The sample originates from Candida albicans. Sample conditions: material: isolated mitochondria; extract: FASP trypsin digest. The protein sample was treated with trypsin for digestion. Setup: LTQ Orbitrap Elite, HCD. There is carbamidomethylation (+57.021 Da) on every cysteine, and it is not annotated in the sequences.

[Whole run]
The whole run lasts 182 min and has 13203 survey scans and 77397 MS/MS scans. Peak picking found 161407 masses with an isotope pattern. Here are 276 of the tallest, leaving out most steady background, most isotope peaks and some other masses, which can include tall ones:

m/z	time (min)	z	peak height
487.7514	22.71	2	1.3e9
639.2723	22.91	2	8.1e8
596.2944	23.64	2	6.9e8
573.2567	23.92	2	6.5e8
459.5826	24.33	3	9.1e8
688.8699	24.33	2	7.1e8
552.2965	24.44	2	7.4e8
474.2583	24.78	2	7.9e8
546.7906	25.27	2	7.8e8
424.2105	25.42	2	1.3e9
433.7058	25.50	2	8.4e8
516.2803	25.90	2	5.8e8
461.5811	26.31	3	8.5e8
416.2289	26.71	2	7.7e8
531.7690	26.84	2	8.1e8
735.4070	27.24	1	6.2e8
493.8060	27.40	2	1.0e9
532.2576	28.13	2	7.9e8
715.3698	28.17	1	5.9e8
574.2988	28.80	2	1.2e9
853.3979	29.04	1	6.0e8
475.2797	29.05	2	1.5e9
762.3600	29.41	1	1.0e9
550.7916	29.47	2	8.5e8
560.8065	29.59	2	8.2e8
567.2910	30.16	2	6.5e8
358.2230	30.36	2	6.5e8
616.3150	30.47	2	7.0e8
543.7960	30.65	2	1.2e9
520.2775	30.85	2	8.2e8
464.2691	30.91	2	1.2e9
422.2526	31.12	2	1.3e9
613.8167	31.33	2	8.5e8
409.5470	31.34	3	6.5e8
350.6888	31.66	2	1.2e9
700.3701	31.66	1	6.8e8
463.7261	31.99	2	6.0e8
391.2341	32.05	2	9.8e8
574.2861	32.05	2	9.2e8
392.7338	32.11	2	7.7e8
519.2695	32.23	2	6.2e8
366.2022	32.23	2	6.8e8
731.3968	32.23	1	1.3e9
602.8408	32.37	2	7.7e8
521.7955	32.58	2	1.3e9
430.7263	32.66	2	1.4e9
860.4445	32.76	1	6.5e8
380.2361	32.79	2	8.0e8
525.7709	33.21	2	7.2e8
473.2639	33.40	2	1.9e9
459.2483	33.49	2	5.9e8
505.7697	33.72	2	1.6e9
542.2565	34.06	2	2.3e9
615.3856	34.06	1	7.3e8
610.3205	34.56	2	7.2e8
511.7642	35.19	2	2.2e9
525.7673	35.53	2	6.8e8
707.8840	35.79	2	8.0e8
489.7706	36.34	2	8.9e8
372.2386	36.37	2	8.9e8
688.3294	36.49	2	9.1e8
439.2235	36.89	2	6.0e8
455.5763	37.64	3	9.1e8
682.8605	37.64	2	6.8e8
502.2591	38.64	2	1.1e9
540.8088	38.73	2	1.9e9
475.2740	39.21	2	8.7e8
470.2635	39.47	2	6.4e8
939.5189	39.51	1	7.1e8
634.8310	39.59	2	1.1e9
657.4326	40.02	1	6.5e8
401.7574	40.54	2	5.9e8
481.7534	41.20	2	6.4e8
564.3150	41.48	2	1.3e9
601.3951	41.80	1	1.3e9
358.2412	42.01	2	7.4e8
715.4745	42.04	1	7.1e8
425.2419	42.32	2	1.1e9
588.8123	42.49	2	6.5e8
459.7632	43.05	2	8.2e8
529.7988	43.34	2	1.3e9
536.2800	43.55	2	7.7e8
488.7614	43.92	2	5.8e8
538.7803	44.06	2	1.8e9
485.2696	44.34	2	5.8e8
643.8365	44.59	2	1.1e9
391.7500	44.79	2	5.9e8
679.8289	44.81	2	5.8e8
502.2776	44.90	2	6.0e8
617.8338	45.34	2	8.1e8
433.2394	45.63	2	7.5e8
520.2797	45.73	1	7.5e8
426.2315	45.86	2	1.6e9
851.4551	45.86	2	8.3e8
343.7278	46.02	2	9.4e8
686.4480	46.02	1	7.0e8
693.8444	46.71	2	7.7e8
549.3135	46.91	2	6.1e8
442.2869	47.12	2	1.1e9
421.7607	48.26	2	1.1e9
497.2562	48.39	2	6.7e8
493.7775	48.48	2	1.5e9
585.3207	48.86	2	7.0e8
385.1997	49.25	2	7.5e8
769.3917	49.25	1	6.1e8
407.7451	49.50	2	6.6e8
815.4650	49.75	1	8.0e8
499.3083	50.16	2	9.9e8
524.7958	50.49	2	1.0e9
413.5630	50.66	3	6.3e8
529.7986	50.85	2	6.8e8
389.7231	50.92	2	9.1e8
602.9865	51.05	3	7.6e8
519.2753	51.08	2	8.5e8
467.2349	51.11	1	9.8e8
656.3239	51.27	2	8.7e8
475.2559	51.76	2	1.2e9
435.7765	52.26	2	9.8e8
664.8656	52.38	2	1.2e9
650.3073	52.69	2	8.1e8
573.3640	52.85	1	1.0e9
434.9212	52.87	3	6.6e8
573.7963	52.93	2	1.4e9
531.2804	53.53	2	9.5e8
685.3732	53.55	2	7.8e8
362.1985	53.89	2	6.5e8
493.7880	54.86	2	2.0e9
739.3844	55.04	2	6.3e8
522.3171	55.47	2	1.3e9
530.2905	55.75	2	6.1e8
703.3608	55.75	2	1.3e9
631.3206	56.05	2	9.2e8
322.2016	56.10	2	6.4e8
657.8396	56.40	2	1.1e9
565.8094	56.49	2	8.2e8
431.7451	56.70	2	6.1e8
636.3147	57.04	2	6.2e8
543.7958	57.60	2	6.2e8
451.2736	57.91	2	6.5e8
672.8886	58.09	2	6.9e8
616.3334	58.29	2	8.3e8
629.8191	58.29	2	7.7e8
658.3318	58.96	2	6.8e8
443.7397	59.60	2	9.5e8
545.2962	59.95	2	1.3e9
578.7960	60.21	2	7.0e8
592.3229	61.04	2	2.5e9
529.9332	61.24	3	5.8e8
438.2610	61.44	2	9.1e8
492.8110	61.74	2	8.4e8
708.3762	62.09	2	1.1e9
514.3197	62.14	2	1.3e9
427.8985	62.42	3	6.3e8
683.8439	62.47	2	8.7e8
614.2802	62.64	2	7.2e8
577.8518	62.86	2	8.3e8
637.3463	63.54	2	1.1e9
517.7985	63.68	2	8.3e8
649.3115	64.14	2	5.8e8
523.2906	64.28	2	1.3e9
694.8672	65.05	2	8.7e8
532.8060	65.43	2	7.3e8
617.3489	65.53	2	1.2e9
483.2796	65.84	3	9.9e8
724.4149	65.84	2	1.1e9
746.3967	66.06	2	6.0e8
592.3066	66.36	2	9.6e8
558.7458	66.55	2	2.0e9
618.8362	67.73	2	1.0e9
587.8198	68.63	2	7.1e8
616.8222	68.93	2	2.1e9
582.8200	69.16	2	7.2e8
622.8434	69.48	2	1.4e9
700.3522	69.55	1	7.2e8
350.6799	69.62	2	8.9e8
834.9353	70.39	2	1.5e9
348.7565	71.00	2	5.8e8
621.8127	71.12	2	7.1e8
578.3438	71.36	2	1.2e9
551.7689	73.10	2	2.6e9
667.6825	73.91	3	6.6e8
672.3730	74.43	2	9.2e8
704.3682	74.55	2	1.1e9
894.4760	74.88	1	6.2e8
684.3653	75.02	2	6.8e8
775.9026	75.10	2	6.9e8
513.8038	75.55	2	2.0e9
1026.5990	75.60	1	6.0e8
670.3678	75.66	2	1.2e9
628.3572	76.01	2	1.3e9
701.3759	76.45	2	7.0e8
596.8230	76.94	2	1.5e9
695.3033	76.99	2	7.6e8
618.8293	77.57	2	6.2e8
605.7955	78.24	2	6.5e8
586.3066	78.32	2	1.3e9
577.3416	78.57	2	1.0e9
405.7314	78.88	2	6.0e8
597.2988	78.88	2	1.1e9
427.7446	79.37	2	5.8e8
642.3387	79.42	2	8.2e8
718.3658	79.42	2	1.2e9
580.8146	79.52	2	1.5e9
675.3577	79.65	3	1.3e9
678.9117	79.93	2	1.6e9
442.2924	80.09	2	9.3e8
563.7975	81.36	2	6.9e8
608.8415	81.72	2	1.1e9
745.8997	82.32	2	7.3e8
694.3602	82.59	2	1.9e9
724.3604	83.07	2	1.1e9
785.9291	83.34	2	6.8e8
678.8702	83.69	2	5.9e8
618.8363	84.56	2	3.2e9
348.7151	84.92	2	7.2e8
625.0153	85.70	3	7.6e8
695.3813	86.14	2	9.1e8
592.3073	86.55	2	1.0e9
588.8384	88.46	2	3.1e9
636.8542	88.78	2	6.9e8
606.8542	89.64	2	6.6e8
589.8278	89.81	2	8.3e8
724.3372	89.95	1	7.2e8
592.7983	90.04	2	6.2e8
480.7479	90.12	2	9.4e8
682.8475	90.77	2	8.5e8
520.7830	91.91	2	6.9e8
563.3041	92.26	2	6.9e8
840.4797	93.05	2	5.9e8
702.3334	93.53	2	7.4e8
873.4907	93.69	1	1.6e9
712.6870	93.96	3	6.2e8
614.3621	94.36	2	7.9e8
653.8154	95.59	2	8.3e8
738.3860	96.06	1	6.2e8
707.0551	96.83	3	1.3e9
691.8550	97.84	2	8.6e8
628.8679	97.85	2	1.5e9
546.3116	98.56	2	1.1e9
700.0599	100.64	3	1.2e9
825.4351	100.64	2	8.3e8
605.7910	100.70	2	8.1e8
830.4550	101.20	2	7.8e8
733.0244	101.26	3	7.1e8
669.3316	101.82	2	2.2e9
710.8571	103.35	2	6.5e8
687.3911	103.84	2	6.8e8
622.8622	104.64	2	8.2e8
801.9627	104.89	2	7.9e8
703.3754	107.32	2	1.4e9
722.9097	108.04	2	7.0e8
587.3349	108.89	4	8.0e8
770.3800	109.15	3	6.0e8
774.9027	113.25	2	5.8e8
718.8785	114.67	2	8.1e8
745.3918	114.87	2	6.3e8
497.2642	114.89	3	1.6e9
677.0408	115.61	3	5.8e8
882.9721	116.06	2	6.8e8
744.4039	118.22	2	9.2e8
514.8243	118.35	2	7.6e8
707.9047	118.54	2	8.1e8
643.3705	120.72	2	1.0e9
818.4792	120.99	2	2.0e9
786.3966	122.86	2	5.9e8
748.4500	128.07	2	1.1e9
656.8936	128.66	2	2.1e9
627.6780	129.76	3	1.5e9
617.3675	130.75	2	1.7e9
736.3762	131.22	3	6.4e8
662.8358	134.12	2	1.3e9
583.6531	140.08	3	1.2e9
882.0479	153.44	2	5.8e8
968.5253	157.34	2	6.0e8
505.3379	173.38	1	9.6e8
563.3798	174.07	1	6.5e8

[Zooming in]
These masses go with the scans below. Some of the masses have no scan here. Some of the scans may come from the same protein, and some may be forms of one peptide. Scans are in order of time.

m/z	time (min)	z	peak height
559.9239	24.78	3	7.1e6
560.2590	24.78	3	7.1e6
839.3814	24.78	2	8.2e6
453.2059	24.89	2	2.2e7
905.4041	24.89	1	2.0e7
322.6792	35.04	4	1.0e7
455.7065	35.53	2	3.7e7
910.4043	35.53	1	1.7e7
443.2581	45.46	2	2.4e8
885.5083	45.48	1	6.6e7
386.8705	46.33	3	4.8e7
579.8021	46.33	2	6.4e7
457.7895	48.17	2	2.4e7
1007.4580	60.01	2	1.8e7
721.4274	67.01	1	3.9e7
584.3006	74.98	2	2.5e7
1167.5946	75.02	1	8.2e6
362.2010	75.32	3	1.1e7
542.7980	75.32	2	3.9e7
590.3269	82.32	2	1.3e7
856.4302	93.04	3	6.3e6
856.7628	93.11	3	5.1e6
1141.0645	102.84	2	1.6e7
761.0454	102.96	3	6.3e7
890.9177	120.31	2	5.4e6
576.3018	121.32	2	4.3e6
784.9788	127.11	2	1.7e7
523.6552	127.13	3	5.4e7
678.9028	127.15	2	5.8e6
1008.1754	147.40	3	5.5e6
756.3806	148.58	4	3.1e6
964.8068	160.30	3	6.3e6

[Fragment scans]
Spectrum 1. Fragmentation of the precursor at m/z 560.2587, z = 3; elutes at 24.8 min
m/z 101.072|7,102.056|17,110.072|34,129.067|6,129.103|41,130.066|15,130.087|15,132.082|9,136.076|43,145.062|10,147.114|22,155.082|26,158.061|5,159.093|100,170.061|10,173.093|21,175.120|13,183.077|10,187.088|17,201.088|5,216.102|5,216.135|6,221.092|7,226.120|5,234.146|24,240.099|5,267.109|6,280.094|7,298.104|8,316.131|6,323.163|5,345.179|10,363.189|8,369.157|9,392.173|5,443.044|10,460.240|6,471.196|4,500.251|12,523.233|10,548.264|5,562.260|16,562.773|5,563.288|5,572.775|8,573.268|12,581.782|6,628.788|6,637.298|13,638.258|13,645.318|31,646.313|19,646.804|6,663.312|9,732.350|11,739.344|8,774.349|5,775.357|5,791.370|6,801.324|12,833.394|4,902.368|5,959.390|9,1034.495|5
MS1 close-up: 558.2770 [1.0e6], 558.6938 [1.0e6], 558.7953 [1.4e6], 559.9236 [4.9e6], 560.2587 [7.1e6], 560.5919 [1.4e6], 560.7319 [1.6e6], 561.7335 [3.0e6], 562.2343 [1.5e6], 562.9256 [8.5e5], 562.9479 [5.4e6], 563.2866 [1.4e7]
Peptide: EAWEQDKQYHESK via the M+1 peak
Reliability: high
Peak annotations:
159.093 W immonium
136.076 Y immonium
129.103 y1-H2O
110.072 H immonium
234.146 y2
147.114 y1
173.093 a2
102.056 a1
130.087 y1-NH3
637.298 y10-H2O++
573.268 y9-NH3++
500.251 y4
183.077 b2-H2O
345.179 y3-H2O
663.312 y5
369.157 b3-H2O
572.775 y9-H2O++
739.344 y11++
363.189 y3
101.072 Q immonium
791.370 y6
316.131 WE internal
267.109 HE internal
581.782 y9++
216.135 y2-H2O
460.240 y7++
775.357 y6-NH3 M+1
774.349 y6-NH3
201.088 b2
1034.495 y8

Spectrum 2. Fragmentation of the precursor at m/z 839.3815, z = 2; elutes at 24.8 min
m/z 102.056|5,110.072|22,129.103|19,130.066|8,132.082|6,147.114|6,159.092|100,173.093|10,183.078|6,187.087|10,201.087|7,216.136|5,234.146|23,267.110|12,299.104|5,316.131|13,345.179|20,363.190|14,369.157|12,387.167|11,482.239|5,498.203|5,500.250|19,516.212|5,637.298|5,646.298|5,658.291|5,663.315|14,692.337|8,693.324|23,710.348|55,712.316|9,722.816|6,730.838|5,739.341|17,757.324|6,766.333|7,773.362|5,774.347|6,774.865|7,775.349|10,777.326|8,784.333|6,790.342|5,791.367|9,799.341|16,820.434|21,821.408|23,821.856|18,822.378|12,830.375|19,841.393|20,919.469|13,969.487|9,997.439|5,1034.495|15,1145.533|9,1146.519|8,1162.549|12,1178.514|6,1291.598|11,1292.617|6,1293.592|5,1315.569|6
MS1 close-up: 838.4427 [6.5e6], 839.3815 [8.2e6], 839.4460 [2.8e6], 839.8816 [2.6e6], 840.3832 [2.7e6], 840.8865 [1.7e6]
Peptide: EAWEQDKQYHESK
Reliability: high
Peak annotations:
159.092 W immonium
234.146 y2
110.072 H immonium
345.179 y3-H2O
129.103 y1-H2O
830.375 parent-H2O++
500.250 y4
739.341 y11++
1034.495 y8
363.190 y3
663.315 y5
316.131 WE internal
919.469 y7
369.157 b3-H2O
1162.549 y9
267.110 HE internal
387.167 b3
1291.598 y10
173.093 a2
791.367 y6
1145.533 y9-NH3
774.865 y12++
766.333 b12++
201.087 b2
757.324 b12-H2O++
722.816 b11++
774.347 y6-NH3
183.078 b2-H2O
147.114 y1
1315.569 b10
1178.514 b9
637.298 y10-H2O++
773.362 y6-H2O
482.239 y4-H2O
498.203 b4-H2O
516.212 b4
216.136 y2-H2O
646.298 y10++
997.439 b8-H2O
102.056 a1
658.291 b10++
730.838 y11-NH3++

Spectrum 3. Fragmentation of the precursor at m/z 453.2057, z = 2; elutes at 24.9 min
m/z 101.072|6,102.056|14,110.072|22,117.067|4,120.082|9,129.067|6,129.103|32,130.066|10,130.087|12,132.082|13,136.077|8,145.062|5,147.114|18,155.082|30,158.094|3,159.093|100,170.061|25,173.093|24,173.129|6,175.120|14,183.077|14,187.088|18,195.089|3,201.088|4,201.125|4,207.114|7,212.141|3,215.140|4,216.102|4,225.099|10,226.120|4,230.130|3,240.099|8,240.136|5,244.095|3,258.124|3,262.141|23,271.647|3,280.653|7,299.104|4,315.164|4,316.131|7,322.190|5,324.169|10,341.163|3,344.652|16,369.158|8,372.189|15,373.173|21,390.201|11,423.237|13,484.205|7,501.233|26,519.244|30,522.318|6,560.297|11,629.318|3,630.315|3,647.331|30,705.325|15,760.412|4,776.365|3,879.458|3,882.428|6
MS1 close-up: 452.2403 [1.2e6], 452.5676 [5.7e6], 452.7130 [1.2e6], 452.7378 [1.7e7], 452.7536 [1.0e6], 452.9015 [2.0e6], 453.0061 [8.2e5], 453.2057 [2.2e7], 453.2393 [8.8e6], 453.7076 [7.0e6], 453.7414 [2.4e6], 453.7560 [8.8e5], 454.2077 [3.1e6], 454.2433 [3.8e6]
Compared with scan 2, this peptide measures about 772.35 Da lighter. Recurring here: scan 2's b2 and y1. Moved by the same mass: scan 2's y8 to 262.141 (y2 here), y9 to 390.201 (y3 here), y10 to 519.244 (y4 here).
Peptide: EAWEQDK
Reliability: high
Peak annotations:
159.093 W immonium
129.103 y1-H2O
519.244 y4
501.233 y4-H2O
173.093 a2
262.141 y2
373.173 y3-NH3
147.114 y1
344.652 y5-NH3++
705.325 y5
372.189 y3-H2O
102.056 a1
183.077 b2-H2O
130.087 y1-NH3
390.201 y3
369.158 b3-H2O
316.131 WE internal
101.072 Q immonium
201.088 b2
244.095 QD internal
776.365 y6
230.130 AW-CO internal
258.124 AW internal
Probable second peptide in the scan: GSISHTFR, charge 2, m/z 452.74; its peaks: b2 145.062, y1 175.120, y2 322.190, y3 423.237, y4 560.297, y5 647.331, y6 760.412

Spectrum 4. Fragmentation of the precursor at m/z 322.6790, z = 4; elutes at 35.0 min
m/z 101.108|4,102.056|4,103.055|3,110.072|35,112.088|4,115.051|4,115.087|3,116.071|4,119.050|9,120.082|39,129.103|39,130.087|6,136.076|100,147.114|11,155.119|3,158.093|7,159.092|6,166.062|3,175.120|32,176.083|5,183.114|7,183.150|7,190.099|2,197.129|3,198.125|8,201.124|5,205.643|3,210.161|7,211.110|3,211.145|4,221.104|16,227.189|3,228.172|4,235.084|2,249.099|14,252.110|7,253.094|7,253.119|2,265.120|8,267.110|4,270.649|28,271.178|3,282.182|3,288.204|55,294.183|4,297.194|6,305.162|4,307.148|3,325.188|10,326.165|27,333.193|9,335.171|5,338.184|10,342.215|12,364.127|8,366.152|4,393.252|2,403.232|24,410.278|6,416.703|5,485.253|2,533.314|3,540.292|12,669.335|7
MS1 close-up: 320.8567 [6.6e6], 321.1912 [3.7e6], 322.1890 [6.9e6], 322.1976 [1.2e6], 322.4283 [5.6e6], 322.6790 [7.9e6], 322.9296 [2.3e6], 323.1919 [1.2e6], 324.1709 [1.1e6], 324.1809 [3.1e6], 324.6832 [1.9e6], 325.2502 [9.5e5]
Peptide: KVNLYEHDLR via the M+1 peak
Reliability: high
Peak annotations:
136.076 Y immonium
288.204 y2
110.072 H immonium
175.120 y1
270.649 y4++
326.165 y5-H2O++
403.232 y3
249.099 EH-H2O internal
540.292 y4
342.215 b3
325.188 b3-NH3
669.335 y5
158.093 y1-NH3
210.161 b2-H2O
253.094 HD internal
416.703 y6++
335.171 y5++
267.110 EH internal
211.145 b2-NH3
112.088 R-NH3 immonium
102.056 E immonium
228.172 b2
101.108 a1
271.178 y2-NH3

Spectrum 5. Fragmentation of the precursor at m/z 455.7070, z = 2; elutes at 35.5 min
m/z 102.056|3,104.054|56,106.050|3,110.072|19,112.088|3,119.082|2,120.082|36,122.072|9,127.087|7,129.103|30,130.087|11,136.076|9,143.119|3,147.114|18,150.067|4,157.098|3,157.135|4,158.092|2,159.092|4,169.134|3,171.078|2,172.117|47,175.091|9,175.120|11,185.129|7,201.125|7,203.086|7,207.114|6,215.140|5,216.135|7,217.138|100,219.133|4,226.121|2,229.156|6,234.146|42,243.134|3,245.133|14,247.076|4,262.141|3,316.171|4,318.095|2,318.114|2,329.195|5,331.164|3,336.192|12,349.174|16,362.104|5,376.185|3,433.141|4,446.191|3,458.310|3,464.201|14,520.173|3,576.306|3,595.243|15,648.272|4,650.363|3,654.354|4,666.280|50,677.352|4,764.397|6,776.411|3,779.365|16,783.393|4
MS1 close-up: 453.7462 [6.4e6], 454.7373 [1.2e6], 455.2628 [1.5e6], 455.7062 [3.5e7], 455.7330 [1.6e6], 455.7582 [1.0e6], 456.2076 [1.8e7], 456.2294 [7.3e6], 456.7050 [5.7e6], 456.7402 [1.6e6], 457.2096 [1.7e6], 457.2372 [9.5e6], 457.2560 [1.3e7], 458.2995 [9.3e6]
Peptide: MLAMDDSK
Reliability: high
Peak annotations:
217.138 a2
104.054 M immonium
666.280 y6
234.146 y2
129.103 y1-H2O
147.114 y1
779.365 y7
349.174 y3
595.243 y5
464.201 y4
245.133 b2
130.087 y1-NH3
175.091 AM-CO internal
185.129 LA internal
203.086 AM internal
216.135 y2-H2O
362.104 MDD internal
316.171 b3
433.141 AMDD internal
157.135 LA-CO internal
247.076 MD internal
648.272 y6-H2O
331.164 y3-H2O
446.191 y4-H2O
318.114 AMD internal
318.095 DDS internal

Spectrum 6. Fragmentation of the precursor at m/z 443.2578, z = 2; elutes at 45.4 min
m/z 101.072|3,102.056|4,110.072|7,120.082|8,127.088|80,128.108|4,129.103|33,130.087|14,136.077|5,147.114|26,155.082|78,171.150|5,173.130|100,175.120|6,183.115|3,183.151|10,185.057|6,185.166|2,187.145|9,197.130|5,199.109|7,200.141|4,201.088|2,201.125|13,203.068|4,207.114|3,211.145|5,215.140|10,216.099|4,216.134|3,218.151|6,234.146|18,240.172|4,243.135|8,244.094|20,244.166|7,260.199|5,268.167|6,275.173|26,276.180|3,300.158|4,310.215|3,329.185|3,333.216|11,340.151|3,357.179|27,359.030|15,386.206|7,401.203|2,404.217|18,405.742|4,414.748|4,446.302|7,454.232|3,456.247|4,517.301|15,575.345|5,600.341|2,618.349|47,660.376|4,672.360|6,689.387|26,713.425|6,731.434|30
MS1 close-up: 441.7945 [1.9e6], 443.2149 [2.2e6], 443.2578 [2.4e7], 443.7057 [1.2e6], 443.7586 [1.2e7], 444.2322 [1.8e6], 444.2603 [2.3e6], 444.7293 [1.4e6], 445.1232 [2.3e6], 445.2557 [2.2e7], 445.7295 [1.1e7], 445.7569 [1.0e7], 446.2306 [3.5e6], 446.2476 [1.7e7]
Peptide: GPLTLEGAK
Reliability: high
Peak annotations:
127.088 a2
155.082 b2
618.349 y6
129.103 y1-H2O
731.434 y7
275.173 y3
147.114 y1
404.217 y4
517.301 y5
130.087 y1-NH3
201.125 y2-NH3
215.140 LT internal
183.151 PL-CO internal
187.145 LT-CO internal
243.135 LE internal
386.206 y4-H2O
713.425 y7-H2O
268.167 b3
218.151 y2
197.130 LT-H2O internal
211.145 PL internal
102.056 E immonium
240.172 a3
414.748 y8++
405.742 y8-H2O++
200.141 y2-H2O
300.158 LEG internal
600.341 y6-H2O
401.203 TLEG internal

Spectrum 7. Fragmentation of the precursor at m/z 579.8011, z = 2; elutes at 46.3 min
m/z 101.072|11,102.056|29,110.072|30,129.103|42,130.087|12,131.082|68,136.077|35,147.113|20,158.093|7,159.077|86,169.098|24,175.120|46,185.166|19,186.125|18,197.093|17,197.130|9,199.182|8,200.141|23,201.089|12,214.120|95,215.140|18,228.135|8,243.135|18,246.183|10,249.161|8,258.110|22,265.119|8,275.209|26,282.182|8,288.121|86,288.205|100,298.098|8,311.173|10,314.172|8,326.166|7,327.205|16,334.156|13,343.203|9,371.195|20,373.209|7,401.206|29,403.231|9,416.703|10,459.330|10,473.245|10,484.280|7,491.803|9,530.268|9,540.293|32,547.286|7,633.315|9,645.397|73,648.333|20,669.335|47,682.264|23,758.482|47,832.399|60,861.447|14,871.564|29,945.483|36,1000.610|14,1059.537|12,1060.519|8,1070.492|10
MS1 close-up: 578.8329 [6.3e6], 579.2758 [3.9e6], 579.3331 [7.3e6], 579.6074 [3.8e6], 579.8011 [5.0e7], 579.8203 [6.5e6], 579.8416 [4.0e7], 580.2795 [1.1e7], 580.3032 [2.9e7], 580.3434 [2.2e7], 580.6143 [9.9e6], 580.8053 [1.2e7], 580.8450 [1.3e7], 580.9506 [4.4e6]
Peptide: VNLYEHDLR
Reliability: high
Peak annotations:
288.205 y2
214.120 b2
832.399 y6
669.335 y5
175.120 y1
945.483 y7
136.077 Y immonium
540.293 y4
110.072 H immonium
102.056 E immonium
186.125 a2
197.093 b2-NH3
327.205 b3
1059.537 y8
416.703 y6++
473.245 y7++
530.268 y8++
403.231 y3
326.166 y5-H2O++
158.093 y1-NH3

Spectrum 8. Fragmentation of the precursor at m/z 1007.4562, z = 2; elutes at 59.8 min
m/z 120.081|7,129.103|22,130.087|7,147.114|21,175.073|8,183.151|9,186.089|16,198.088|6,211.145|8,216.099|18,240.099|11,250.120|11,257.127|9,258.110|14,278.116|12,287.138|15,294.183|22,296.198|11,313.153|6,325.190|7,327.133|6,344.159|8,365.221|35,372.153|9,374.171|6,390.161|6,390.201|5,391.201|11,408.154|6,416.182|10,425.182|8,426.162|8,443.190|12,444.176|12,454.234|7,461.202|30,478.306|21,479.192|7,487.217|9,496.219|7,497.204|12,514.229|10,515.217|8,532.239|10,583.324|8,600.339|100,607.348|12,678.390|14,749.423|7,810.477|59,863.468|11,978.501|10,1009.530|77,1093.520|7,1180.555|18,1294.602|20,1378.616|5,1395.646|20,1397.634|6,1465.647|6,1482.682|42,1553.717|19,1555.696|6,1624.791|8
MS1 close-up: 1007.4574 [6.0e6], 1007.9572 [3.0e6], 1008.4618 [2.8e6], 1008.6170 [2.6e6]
Peptide: SSTNAASTNSDDNAAEIAFK
Reliability: high
Peak annotations:
1482.682 y14
365.221 y3
461.202 b5
294.183 y2
129.103 y1-H2O
478.306 y4
147.114 y1
1294.602 y12
1395.646 y13
1553.717 y15
216.099 TN internal
1180.555 y11
186.089 NA internal
287.138 TNA internal
678.390 y6
258.110 b3-H2O
607.348 y5
444.176 b5-NH3
443.190 b5-H2O
863.468 y8
978.501 y9
532.239 b6
514.229 b6-H2O
372.153 b4-H2O
257.127 NAA internal
344.159 NAAS internal
175.073 b2
515.217 b6-NH3
130.087 y1-NH3
749.423 y7
120.081 F immonium
1093.520 y10
390.161 b4
198.088 TN-H2O internal
1465.647 y14-NH3
374.171 STNA internal
1378.616 y13-NH3

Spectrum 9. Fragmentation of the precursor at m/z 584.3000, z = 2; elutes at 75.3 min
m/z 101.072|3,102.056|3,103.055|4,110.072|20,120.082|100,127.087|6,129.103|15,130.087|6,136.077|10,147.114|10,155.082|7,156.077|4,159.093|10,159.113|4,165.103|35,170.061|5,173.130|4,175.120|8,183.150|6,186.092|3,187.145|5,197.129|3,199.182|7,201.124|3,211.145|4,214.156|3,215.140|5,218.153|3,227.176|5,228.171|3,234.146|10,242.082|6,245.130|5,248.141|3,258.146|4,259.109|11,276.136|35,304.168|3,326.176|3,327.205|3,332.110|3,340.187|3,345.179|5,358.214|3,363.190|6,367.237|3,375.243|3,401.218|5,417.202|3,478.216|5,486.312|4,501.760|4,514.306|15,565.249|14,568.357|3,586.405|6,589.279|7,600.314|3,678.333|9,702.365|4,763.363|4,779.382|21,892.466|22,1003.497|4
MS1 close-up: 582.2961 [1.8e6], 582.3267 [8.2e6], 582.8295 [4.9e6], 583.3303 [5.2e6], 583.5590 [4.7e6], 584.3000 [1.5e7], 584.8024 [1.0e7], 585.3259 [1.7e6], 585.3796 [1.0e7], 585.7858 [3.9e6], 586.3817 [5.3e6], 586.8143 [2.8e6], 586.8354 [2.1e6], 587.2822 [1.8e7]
Peptide: FQITLSDESK
Reliability: high
Peak annotations:
120.082 F immonium
276.136 b2
892.466 y8
779.382 y7
129.103 y1-H2O
565.249 y5
259.109 b2-NH3
234.146 y2
147.114 y1
678.333 y6
363.190 y3
130.087 y1-NH3
215.140 IT internal
478.216 y4
345.179 y3-H2O
187.145 IT-CO internal
1003.497 y9-NH3
173.130 LS-CO internal
501.760 y9-H2O++
101.072 Q immonium
197.129 IT-H2O internal
248.141 a2
201.124 LS internal
102.056 E immonium
332.110 SDE internal
417.202 TLSD internal

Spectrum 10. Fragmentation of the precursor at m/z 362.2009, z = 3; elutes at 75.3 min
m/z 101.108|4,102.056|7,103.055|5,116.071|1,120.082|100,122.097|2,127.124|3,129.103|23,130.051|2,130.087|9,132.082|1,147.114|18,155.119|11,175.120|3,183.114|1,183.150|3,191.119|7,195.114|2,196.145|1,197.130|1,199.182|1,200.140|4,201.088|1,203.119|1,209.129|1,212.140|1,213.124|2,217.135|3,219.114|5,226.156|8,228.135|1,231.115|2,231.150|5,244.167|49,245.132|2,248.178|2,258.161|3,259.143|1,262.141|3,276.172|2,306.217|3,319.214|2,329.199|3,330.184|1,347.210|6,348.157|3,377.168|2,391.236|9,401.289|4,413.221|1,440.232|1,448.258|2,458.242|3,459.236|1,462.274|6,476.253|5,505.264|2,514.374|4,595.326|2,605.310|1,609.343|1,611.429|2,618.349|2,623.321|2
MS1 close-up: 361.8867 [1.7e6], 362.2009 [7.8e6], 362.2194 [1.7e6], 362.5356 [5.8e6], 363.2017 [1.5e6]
Peptide: KFAEFAFPK
Reliability: high
Peak annotations:
120.082 F immonium
244.167 y2
129.103 y1-H2O
147.114 y1
391.236 y3
130.087 y1-NH3
226.156 y2-H2O
102.056 E immonium
191.119 FA-CO internal
462.274 y4
347.210 b3
219.114 FA internal
476.253 b4
101.108 a1
348.157 FAE internal
217.135 FP-CO internal
258.161 b2-H2O
458.242 b4-H2O
329.199 b3-H2O
623.321 b5
245.132 FP internal
276.172 b2
448.258 a4
248.178 a2
319.214 a3
595.326 a5
259.143 b2-NH3
201.088 AE internal
330.184 b3-NH3
605.310 b5-H2O
609.343 y5

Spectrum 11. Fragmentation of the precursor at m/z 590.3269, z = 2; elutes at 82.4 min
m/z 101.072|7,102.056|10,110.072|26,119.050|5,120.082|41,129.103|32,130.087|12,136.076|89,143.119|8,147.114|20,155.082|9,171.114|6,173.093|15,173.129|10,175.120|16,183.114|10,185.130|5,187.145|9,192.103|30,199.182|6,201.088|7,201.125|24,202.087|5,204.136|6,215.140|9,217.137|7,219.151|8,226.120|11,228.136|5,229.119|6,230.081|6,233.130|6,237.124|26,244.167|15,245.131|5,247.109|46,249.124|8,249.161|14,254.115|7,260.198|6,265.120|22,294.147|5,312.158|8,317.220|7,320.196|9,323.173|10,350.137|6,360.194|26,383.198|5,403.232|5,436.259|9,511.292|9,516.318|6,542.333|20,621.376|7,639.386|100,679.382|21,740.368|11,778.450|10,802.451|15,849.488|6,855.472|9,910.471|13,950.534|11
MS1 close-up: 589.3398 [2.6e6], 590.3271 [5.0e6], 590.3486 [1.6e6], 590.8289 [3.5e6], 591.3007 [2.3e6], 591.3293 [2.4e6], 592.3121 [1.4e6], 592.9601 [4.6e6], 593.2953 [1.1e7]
Peptide: YTLYPPQLGK
Reliability: high
Peak annotations:
639.386 y6
136.076 Y immonium
247.109 b2-H2O
129.103 y1-H2O
360.194 b3-H2O
237.124 a2
265.120 b2
147.114 y1
542.333 y5
802.451 y7
130.087 y1-NH3
226.120 PQ internal
323.173 PPQ internal
187.145 TL-CO internal
436.259 PPQL internal
320.196 y6++
215.140 TL internal
143.119 LG-CO internal
101.072 Q immonium
317.220 y3
204.136 y2
171.114 LG internal

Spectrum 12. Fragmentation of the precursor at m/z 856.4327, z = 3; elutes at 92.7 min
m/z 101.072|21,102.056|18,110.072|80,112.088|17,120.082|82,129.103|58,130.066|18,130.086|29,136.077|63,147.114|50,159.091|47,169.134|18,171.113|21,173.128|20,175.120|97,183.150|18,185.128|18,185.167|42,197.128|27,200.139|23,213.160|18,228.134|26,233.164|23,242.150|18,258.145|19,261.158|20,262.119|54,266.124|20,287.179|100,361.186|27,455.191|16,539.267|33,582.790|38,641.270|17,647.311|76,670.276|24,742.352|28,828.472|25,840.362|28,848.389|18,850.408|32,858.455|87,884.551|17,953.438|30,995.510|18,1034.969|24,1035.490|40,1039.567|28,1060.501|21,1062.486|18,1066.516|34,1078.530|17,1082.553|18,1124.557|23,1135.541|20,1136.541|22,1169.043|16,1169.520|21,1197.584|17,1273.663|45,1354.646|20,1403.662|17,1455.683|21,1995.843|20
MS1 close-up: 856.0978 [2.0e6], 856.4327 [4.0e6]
Peptide: VIERPLYTWDESPYEDIRER via the M+1 peak
Reliability: fairly high
Peak annotations:
287.179 y4++
175.120 y1
647.311 y10++
136.077 Y immonium
159.091 W immonium
1273.663 b10
185.167 a2
582.790 y9++
539.267 y8++
850.408 parent-NH3+++
1060.501 y8-NH3
848.389 y13++
102.056 E immonium
213.160 b2
112.088 R-NH3 immonium
1169.043 y18-NH3++

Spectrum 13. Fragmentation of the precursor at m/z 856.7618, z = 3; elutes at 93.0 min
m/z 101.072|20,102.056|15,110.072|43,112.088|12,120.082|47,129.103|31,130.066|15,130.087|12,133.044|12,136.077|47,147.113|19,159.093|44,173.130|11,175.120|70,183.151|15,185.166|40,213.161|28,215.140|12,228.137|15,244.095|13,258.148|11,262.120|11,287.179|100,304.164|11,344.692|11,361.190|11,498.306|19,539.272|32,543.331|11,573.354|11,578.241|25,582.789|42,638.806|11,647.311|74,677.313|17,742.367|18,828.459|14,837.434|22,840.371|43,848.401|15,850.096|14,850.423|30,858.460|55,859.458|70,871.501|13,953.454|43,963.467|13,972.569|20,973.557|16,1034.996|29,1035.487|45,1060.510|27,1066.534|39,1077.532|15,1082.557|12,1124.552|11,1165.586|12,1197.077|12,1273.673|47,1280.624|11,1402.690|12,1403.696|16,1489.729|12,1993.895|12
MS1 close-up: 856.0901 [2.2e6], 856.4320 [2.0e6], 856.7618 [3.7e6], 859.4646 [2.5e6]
Peptide: VIERPLYTWDESPYEDIRER via the M+2 peak
Reliability: high
Peak annotations:
287.179 y4++
647.311 y10++
175.120 y1
1273.673 b10
136.077 Y immonium
159.093 W immonium
582.789 y9++
185.166 a2
539.272 y8++
850.423 parent-NH3+++
1034.996 y16++
213.161 b2
1060.510 y8-NH3
972.569 b8
498.306 b4
742.367 y17+++
1403.696 b11 M+1
102.056 E immonium
1077.532 y8
848.401 y13++
850.096 parent-H2O+++
871.501 b7
963.467 y7-NH3
1402.690 b11
1993.895 b16
112.088 R-NH3 immonium
1489.729 b12
573.354 y4
344.692 y5++
638.806 y10-NH3++
304.164 y2

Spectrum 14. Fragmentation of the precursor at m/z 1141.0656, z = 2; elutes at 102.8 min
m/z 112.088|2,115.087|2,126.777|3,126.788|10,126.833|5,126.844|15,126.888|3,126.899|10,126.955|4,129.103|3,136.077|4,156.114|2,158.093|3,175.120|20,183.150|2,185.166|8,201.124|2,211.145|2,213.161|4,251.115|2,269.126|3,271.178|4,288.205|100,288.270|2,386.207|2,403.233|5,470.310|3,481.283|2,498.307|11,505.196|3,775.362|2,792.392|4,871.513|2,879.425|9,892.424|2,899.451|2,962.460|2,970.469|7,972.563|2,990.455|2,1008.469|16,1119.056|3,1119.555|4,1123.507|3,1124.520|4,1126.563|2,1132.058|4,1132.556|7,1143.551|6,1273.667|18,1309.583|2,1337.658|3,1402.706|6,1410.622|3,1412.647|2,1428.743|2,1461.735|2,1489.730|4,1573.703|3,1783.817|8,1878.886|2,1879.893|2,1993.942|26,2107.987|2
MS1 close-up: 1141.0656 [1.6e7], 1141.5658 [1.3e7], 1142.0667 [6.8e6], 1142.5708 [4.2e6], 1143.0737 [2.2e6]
Peptide: VIERPLYTWDESPYEDIR
Reliability: high
Peak annotations:
288.205 y2
1993.942 b16
175.120 y1
1273.667 b10
1008.469 y8
498.307 b4
879.425 y7
1783.817 y14
185.166 a2
1132.556 parent-NH3++
970.469 y15++
1402.706 b11
403.233 y3
213.161 b2
1489.730 b12
792.392 y6
136.077 Y immonium
1132.058 parent-H2O++
271.178 y2-NH3
505.196 PYED internal
1410.622 y11
470.310 a4
1573.703 y12
158.093 y1-NH3
1123.507 y9
775.362 y6-NH3
1309.583 y10
1879.893 b15 M+1
481.283 b4-NH3
211.145 PL internal
990.455 y8-H2O
892.424 y14++
112.088 R-NH3 immonium
1878.886 b15
871.513 b7
972.563 b8
183.150 PL-CO internal
386.207 y3-NH3

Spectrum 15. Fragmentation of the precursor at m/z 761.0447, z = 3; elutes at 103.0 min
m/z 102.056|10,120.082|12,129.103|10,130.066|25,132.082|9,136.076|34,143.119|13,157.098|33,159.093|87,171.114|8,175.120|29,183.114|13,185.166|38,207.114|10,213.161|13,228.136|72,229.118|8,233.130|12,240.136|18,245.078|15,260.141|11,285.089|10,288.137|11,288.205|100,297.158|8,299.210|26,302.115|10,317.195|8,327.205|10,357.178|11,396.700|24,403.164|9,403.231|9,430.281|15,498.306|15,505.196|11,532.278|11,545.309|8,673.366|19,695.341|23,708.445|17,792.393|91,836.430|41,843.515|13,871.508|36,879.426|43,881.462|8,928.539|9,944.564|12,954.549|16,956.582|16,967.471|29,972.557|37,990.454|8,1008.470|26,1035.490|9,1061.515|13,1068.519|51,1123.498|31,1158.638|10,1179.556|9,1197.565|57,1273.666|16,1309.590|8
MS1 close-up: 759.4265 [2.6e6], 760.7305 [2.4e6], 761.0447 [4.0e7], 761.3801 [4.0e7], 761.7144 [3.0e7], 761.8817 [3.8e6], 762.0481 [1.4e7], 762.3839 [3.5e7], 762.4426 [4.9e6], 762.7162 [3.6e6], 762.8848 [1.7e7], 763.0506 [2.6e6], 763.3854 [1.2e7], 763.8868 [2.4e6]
Same neutral mass as scan 14, at another charge and at about the same time. Recurring here: scan 14's b10, y1, y2, y3, y6, y7, y8 and y9.
Peptide: VIERPLYTWDESPYEDIR
Reliability: high
Peak annotations:
288.205 y2
792.393 y6
159.093 W immonium
879.426 y7
185.166 a2
972.557 b8
871.508 b7
136.076 Y immonium
1123.498 y9
175.120 y1
1008.470 y8
396.700 y6++
695.341 y5
708.445 b6
1273.666 b10
954.549 b8-H2O
245.078 DE internal
498.306 b4
213.161 b2
843.515 a7
944.564 a8
532.278 y4
288.137 TW internal
505.196 PYED internal
260.141 TW-CO internal
302.115 WD internal
102.056 E immonium
1158.638 b9
403.231 y3
403.164 TWD internal
229.118 DI internal
990.454 y8-H2O

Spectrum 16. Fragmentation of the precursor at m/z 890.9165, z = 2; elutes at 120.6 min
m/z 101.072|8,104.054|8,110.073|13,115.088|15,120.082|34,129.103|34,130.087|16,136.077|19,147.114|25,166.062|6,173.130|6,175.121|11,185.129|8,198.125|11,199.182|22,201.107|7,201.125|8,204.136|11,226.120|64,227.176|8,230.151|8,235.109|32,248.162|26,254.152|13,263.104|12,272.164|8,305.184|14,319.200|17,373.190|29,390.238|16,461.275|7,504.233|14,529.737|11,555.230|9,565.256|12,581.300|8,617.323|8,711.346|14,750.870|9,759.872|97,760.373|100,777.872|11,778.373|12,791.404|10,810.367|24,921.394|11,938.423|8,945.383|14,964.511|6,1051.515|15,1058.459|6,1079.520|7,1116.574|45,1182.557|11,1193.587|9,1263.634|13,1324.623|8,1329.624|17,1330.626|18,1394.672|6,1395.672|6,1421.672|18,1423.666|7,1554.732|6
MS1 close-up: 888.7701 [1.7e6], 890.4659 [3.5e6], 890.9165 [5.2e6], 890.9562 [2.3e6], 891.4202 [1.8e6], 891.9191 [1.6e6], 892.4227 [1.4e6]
Peptide: DFPPMNDEFNLAAATK
Reliability: high
Peak annotations:
760.373 y14++ M+1
759.872 y14++
129.103 y1-H2O
120.082 F immonium
235.109 a2
248.162 y2
147.114 y1
1421.672 y13
319.200 y3
130.087 y1-NH3
390.238 y4
711.346 y13++
263.104 b2
1193.587 y11
555.230 PPMND internal
750.870 y14-H2O++
104.054 M immonium
1324.623 y12
230.151 y2-H2O
461.275 y5
964.511 y9
Probable second peptide in the scan: LASLMFPLDTSQVNSR, charge 2, m/z 889.96; its peaks: y1 175.121, b2 185.129, b3 272.164, y7 791.404, y10 1116.574, y11 1263.634

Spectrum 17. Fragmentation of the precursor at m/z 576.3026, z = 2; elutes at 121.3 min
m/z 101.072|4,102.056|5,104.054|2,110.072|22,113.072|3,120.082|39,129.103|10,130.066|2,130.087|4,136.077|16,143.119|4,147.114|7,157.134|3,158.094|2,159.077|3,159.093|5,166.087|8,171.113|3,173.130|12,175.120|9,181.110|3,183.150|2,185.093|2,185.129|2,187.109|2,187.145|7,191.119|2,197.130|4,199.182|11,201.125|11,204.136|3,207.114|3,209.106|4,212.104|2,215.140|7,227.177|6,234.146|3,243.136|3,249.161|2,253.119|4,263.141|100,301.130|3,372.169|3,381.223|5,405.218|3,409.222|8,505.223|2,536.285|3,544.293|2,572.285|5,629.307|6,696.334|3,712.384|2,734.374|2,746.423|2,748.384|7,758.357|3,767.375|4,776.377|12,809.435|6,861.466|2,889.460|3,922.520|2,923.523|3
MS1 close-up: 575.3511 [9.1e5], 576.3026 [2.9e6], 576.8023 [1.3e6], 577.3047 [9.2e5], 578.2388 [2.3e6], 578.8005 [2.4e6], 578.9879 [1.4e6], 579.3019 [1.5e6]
Peptide: TVAHYGFIPF
Reliability: high
Peak annotations:
263.141 y2
120.082 F immonium
110.072 H immonium
136.077 Y immonium
776.377 b7
173.130 a2
201.125 b2
409.222 b4
166.087 y1
748.384 a7
629.307 b6
572.285 b5
209.106 AH internal
143.119 VA-CO internal
889.460 b8
301.130 HY internal
181.110 AH-CO internal
372.169 AHY internal
171.113 VA internal
544.293 a5
861.466 a8
505.223 HYGF internal

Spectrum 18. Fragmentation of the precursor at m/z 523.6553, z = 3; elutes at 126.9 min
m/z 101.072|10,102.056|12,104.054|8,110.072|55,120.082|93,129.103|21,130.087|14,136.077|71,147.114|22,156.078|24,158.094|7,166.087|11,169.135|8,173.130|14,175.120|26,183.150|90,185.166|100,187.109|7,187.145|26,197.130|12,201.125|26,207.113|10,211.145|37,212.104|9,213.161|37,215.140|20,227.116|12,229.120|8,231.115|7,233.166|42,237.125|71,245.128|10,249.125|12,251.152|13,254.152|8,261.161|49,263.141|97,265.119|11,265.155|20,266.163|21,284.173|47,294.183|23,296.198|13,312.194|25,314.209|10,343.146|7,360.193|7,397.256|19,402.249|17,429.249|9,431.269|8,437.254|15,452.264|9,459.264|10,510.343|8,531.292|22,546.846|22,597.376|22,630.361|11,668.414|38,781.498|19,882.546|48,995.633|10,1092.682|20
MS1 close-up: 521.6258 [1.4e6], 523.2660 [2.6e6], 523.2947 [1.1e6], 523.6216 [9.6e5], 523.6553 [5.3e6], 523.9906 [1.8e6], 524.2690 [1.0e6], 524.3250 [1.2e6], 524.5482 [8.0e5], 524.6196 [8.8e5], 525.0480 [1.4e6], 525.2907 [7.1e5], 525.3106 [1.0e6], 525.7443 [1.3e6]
Peptide: VLTYPITIASILHK
Reliability: high
Peak annotations:
185.166 a2
136.077 Y immonium
110.072 H immonium
882.546 y8
284.173 y2
668.414 y6
213.161 b2
312.194 PIT internal
294.183 PIT-H2O internal
546.846 y10++
597.376 y5
147.114 y1
266.163 y2-H2O
129.103 y1-H2O
1092.682 y10
781.498 y7
397.256 y3
130.087 y1-NH3
296.198 b3-H2O
995.633 y9
314.209 b3
459.264 b4-H2O
510.343 y4

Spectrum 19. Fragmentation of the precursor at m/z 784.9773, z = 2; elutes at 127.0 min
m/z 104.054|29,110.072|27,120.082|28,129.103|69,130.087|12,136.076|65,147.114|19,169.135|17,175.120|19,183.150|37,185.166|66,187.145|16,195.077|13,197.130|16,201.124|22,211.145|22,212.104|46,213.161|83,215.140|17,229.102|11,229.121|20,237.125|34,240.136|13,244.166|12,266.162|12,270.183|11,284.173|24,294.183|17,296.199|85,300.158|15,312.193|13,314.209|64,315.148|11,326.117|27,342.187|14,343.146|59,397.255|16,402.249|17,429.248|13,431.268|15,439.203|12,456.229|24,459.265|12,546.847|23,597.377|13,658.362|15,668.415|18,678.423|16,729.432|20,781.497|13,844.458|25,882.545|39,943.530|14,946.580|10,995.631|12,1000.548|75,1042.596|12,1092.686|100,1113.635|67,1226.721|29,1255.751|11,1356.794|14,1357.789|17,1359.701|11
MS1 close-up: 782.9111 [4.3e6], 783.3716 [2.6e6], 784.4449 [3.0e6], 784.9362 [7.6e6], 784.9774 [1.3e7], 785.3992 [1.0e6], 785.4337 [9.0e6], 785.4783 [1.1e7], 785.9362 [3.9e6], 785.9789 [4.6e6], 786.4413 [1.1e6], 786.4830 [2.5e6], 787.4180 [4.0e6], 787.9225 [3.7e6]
Same neutral mass as scan 18, at another charge and at about the same time. Recurring here: that scan's y3, y5, y6, y7, y8, y9, y10 and y10++.
Peptide: VLTYPITIASILHK
Reliability: high
Peak annotations:
1092.686 y10
296.199 b3-H2O
213.161 b2
129.103 y1-H2O
185.166 a2
136.076 Y immonium
314.209 b3
882.545 y8
183.150 PI-CO internal
110.072 H immonium
284.173 y2
546.847 y10++
211.145 PI internal
201.124 SI internal
147.114 y1
668.415 y6
1357.789 y12 M+1
215.140 LT internal
294.183 PIT-H2O internal
187.145 LT-CO internal
197.130 LT-H2O internal
397.255 y3
1356.794 y12
781.497 y7
312.193 PIT internal
597.377 y5
130.087 y1-NH3
266.162 y2-H2O
459.265 b4-H2O
995.631 y9
1255.751 y11

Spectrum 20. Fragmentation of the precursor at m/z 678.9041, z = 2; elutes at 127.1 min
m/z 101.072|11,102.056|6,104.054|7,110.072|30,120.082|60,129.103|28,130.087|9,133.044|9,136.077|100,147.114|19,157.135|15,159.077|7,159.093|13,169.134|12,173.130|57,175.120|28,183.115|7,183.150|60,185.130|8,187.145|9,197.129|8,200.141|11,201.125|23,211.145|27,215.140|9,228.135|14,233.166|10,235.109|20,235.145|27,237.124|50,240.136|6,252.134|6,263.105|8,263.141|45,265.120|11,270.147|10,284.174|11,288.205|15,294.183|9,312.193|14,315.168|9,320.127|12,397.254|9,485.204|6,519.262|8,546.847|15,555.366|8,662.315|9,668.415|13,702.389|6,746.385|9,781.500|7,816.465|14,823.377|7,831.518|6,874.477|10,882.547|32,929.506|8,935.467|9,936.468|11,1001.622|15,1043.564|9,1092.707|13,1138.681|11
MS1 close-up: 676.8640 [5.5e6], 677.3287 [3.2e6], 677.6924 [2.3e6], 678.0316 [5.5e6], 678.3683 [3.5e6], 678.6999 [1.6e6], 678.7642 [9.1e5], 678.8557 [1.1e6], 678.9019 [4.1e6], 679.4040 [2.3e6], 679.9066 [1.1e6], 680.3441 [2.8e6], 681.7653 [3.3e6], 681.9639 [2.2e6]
Against scan 19, the neutral mass is about 212.15 Da lighter. The peaks in common include scan 19's y1, y2, y6, y7, y8 and y10++.
Peptide: TYPITIASILHK
Reliability: fairly high
Peak annotations:
136.077 Y immonium
237.124 a2
882.547 y8
110.072 H immonium
129.103 y1-H2O
147.114 y1
546.847 y10++
312.193 PIT internal
668.415 y6
265.120 b2
284.174 y2
130.087 y1-NH3
294.183 PIT-H2O internal
781.500 y7

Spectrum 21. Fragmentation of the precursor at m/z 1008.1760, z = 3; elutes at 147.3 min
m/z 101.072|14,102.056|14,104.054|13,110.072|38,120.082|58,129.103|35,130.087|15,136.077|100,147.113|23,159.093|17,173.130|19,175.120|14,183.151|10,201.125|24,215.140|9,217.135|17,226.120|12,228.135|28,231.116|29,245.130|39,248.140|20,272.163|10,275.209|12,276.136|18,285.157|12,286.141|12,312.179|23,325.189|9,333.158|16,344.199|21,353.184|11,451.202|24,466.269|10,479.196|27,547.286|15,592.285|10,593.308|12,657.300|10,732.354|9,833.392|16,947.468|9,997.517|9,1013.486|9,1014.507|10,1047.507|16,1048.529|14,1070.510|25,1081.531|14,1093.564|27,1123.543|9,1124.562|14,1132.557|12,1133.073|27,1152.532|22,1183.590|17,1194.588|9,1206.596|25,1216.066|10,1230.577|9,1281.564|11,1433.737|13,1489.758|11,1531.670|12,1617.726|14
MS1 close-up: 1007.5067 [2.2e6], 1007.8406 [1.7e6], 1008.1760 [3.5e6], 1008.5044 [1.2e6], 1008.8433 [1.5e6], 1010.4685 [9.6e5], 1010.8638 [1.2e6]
Peptide: QFGYLFPNTEFEIHLIGPEAYYDKK via the M+3 peak
Reliability: fairly high
Peak annotations:
136.077 Y immonium
120.082 F immonium
110.072 H immonium
129.103 y1-H2O
479.196 b4-NH3
1070.510 y9
147.113 y1
248.140 a2
276.136 b2
1183.590 y10
333.158 b3
130.087 y1-NH3
101.072 a1
102.056 E immonium
1433.737 y12
275.209 y2
1132.557 y19++
592.285 b5-NH3
1013.486 y8
1123.543 y19-H2O++

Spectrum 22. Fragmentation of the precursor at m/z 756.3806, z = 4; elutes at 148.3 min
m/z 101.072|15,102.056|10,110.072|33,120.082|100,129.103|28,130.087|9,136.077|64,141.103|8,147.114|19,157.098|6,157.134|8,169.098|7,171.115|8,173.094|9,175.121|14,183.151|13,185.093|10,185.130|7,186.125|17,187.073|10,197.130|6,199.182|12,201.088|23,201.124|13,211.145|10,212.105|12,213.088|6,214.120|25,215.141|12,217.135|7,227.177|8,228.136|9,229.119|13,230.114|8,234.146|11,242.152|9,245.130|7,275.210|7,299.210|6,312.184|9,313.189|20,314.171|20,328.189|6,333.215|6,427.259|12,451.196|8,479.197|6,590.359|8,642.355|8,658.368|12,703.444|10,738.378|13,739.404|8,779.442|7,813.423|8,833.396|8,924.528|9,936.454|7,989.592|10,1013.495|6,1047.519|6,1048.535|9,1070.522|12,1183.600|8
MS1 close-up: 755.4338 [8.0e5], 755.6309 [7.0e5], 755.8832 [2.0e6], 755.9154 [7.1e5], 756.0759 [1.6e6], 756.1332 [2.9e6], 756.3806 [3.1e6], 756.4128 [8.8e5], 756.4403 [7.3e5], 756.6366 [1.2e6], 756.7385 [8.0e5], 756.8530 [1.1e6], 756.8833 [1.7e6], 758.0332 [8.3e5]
Peptide: QFGYLFPN[+0.9840]TEFEIHLIGPEAYYDKK via the M+2 peak
Reliability: very low
Lower-ranked matches: QFGYLFPNTEFEIHLIGPEAYYDKK via the M+3 peak (very low)
Peak annotations (top candidate):
120.082 F immonium
136.077 Y immonium
110.072 H immonium
129.103 y1-H2O
147.114 y1
101.072 a1
1070.522 y9
102.056 E immonium
130.087 y1-NH3
1183.600 y10
275.210 y2
1013.495 y8
479.197 b4-NH3

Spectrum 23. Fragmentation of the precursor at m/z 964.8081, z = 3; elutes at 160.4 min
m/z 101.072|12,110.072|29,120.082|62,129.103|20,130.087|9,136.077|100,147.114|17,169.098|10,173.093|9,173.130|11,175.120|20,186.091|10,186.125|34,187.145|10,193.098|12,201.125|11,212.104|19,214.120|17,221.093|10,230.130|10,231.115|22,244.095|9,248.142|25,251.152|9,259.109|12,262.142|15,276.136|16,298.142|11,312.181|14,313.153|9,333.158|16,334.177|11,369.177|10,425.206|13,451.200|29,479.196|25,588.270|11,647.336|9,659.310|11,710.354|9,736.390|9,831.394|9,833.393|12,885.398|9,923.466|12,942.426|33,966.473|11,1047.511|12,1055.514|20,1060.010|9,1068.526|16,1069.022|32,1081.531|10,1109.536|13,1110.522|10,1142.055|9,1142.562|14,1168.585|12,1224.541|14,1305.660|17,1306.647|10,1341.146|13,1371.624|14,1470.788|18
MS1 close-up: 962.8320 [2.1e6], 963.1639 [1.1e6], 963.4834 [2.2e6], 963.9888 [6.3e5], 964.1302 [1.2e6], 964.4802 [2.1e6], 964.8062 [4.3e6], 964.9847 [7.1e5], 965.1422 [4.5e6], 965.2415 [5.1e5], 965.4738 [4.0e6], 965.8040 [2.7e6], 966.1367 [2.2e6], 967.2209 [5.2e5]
Peptide: QFGYLFPNTEFEIHLIGPEAYYDK via the M+1 peak
Reliability: medium
Lower-ranked matches: QFGYLFPN[+0.9840]TEFEIHLIGPEAYYDK (very low)
Peak annotations (top candidate):
136.077 Y immonium
120.082 F immonium
942.426 y8
110.072 H immonium
248.142 a2
479.196 b4-NH3
129.103 y1-H2O
1055.514 y9
212.104 PN internal
147.114 y1
1305.660 y11
1068.526 b9
333.158 b3
276.136 b2
262.142 y2
1142.562 y19++ M+1
425.206 y3
193.098 GY-CO internal
101.072 a1
259.109 b2-NH3
1168.585 y10
334.177 GYL internal
659.310 y5
298.142 PEA internal
588.270 y4
1306.647 b22-H2O++
221.093 GY internal
1060.010 y18-NH3++
313.153 PNT internal
1142.055 y19++
130.087 y1-NH3
885.398 y7
251.152 IH internal

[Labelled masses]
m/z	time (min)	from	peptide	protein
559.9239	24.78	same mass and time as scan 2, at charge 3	EAWEQDKQYHESK	MSS51
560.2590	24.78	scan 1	EAWEQDKQYHESK via the M+1 peak	MSS51
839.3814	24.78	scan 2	EAWEQDKQYHESK	MSS51
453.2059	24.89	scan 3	EAWEQDK	MSS51
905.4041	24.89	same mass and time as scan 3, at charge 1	EAWEQDK	MSS51
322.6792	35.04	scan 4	KVNLYEHDLR via the M+1 peak	MSS51
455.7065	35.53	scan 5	MLAMDDSK	MSS51
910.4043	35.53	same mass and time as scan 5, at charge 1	MLAMDDSK	MSS51
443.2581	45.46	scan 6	GPLTLEGAK	MSS51
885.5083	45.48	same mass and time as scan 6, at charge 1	GPLTLEGAK	MSS51
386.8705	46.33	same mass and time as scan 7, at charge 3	VNLYEHDLR	MSS51
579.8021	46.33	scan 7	VNLYEHDLR	MSS51
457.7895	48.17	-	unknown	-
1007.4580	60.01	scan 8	SSTNAASTNSDDNAAEIAFK	MSS51
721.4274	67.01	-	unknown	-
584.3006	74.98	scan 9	FQITLSDESK	TOM7
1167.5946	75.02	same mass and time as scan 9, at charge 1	FQITLSDESK	TOM7
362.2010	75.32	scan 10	KFAEFAFPK	MSS51
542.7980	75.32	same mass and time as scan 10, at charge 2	KFAEFAFPK	MSS51
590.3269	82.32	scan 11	YTLYPPQLGK	MSS51
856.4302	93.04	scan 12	VIERPLYTWDESPYEDIRER via the M+1 peak	MSS51
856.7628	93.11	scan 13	VIERPLYTWDESPYEDIRER via the M+2 peak	MSS51
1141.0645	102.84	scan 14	VIERPLYTWDESPYEDIR	MSS51
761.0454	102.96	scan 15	VIERPLYTWDESPYEDIR	MSS51
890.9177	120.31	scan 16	DFPPMNDEFNLAAATK	MSS51
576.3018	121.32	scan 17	TVAHYGFIPF	TOM7
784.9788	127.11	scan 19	VLTYPITIASILHK	MSS51
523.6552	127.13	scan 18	VLTYPITIASILHK	MSS51
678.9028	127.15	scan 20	TYPITIASILHK	MSS51
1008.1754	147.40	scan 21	QFGYLFPNTEFEIHLIGPEAYYDKK via the M+3 peak	MSS51
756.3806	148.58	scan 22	QFGYLFPN[+0.9840]TEFEIHLIGPEAYYDKK via the M+2 peak (only a guess)	MSS51, if the peptide is right
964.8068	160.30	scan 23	QFGYLFPNTEFEIHLIGPEAYYDK via the M+1 peak (uncertain)	MSS51

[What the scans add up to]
- Scans 1, 2, 3, 4, 5, 6, 7, 8, 10, 11, 12, 13, 14, 15, 16, 18, 19, 20, 21 and 23: 16 peptides of Mss51p (MSS51, A0A1D8PU44). These scans cover residues 29-36, 39-58, 91-103, 110-119, 123-131, 152-181, 191-199, 206-235 and 259-283 of its 435 residues. Scan 22 may belong here too.
- Scans 9 and 17: 2 peptides of Tom7p (TOM7, A0A1D8PQY9). These scans cover residues 10-19 and 31-40 of its 65 residues.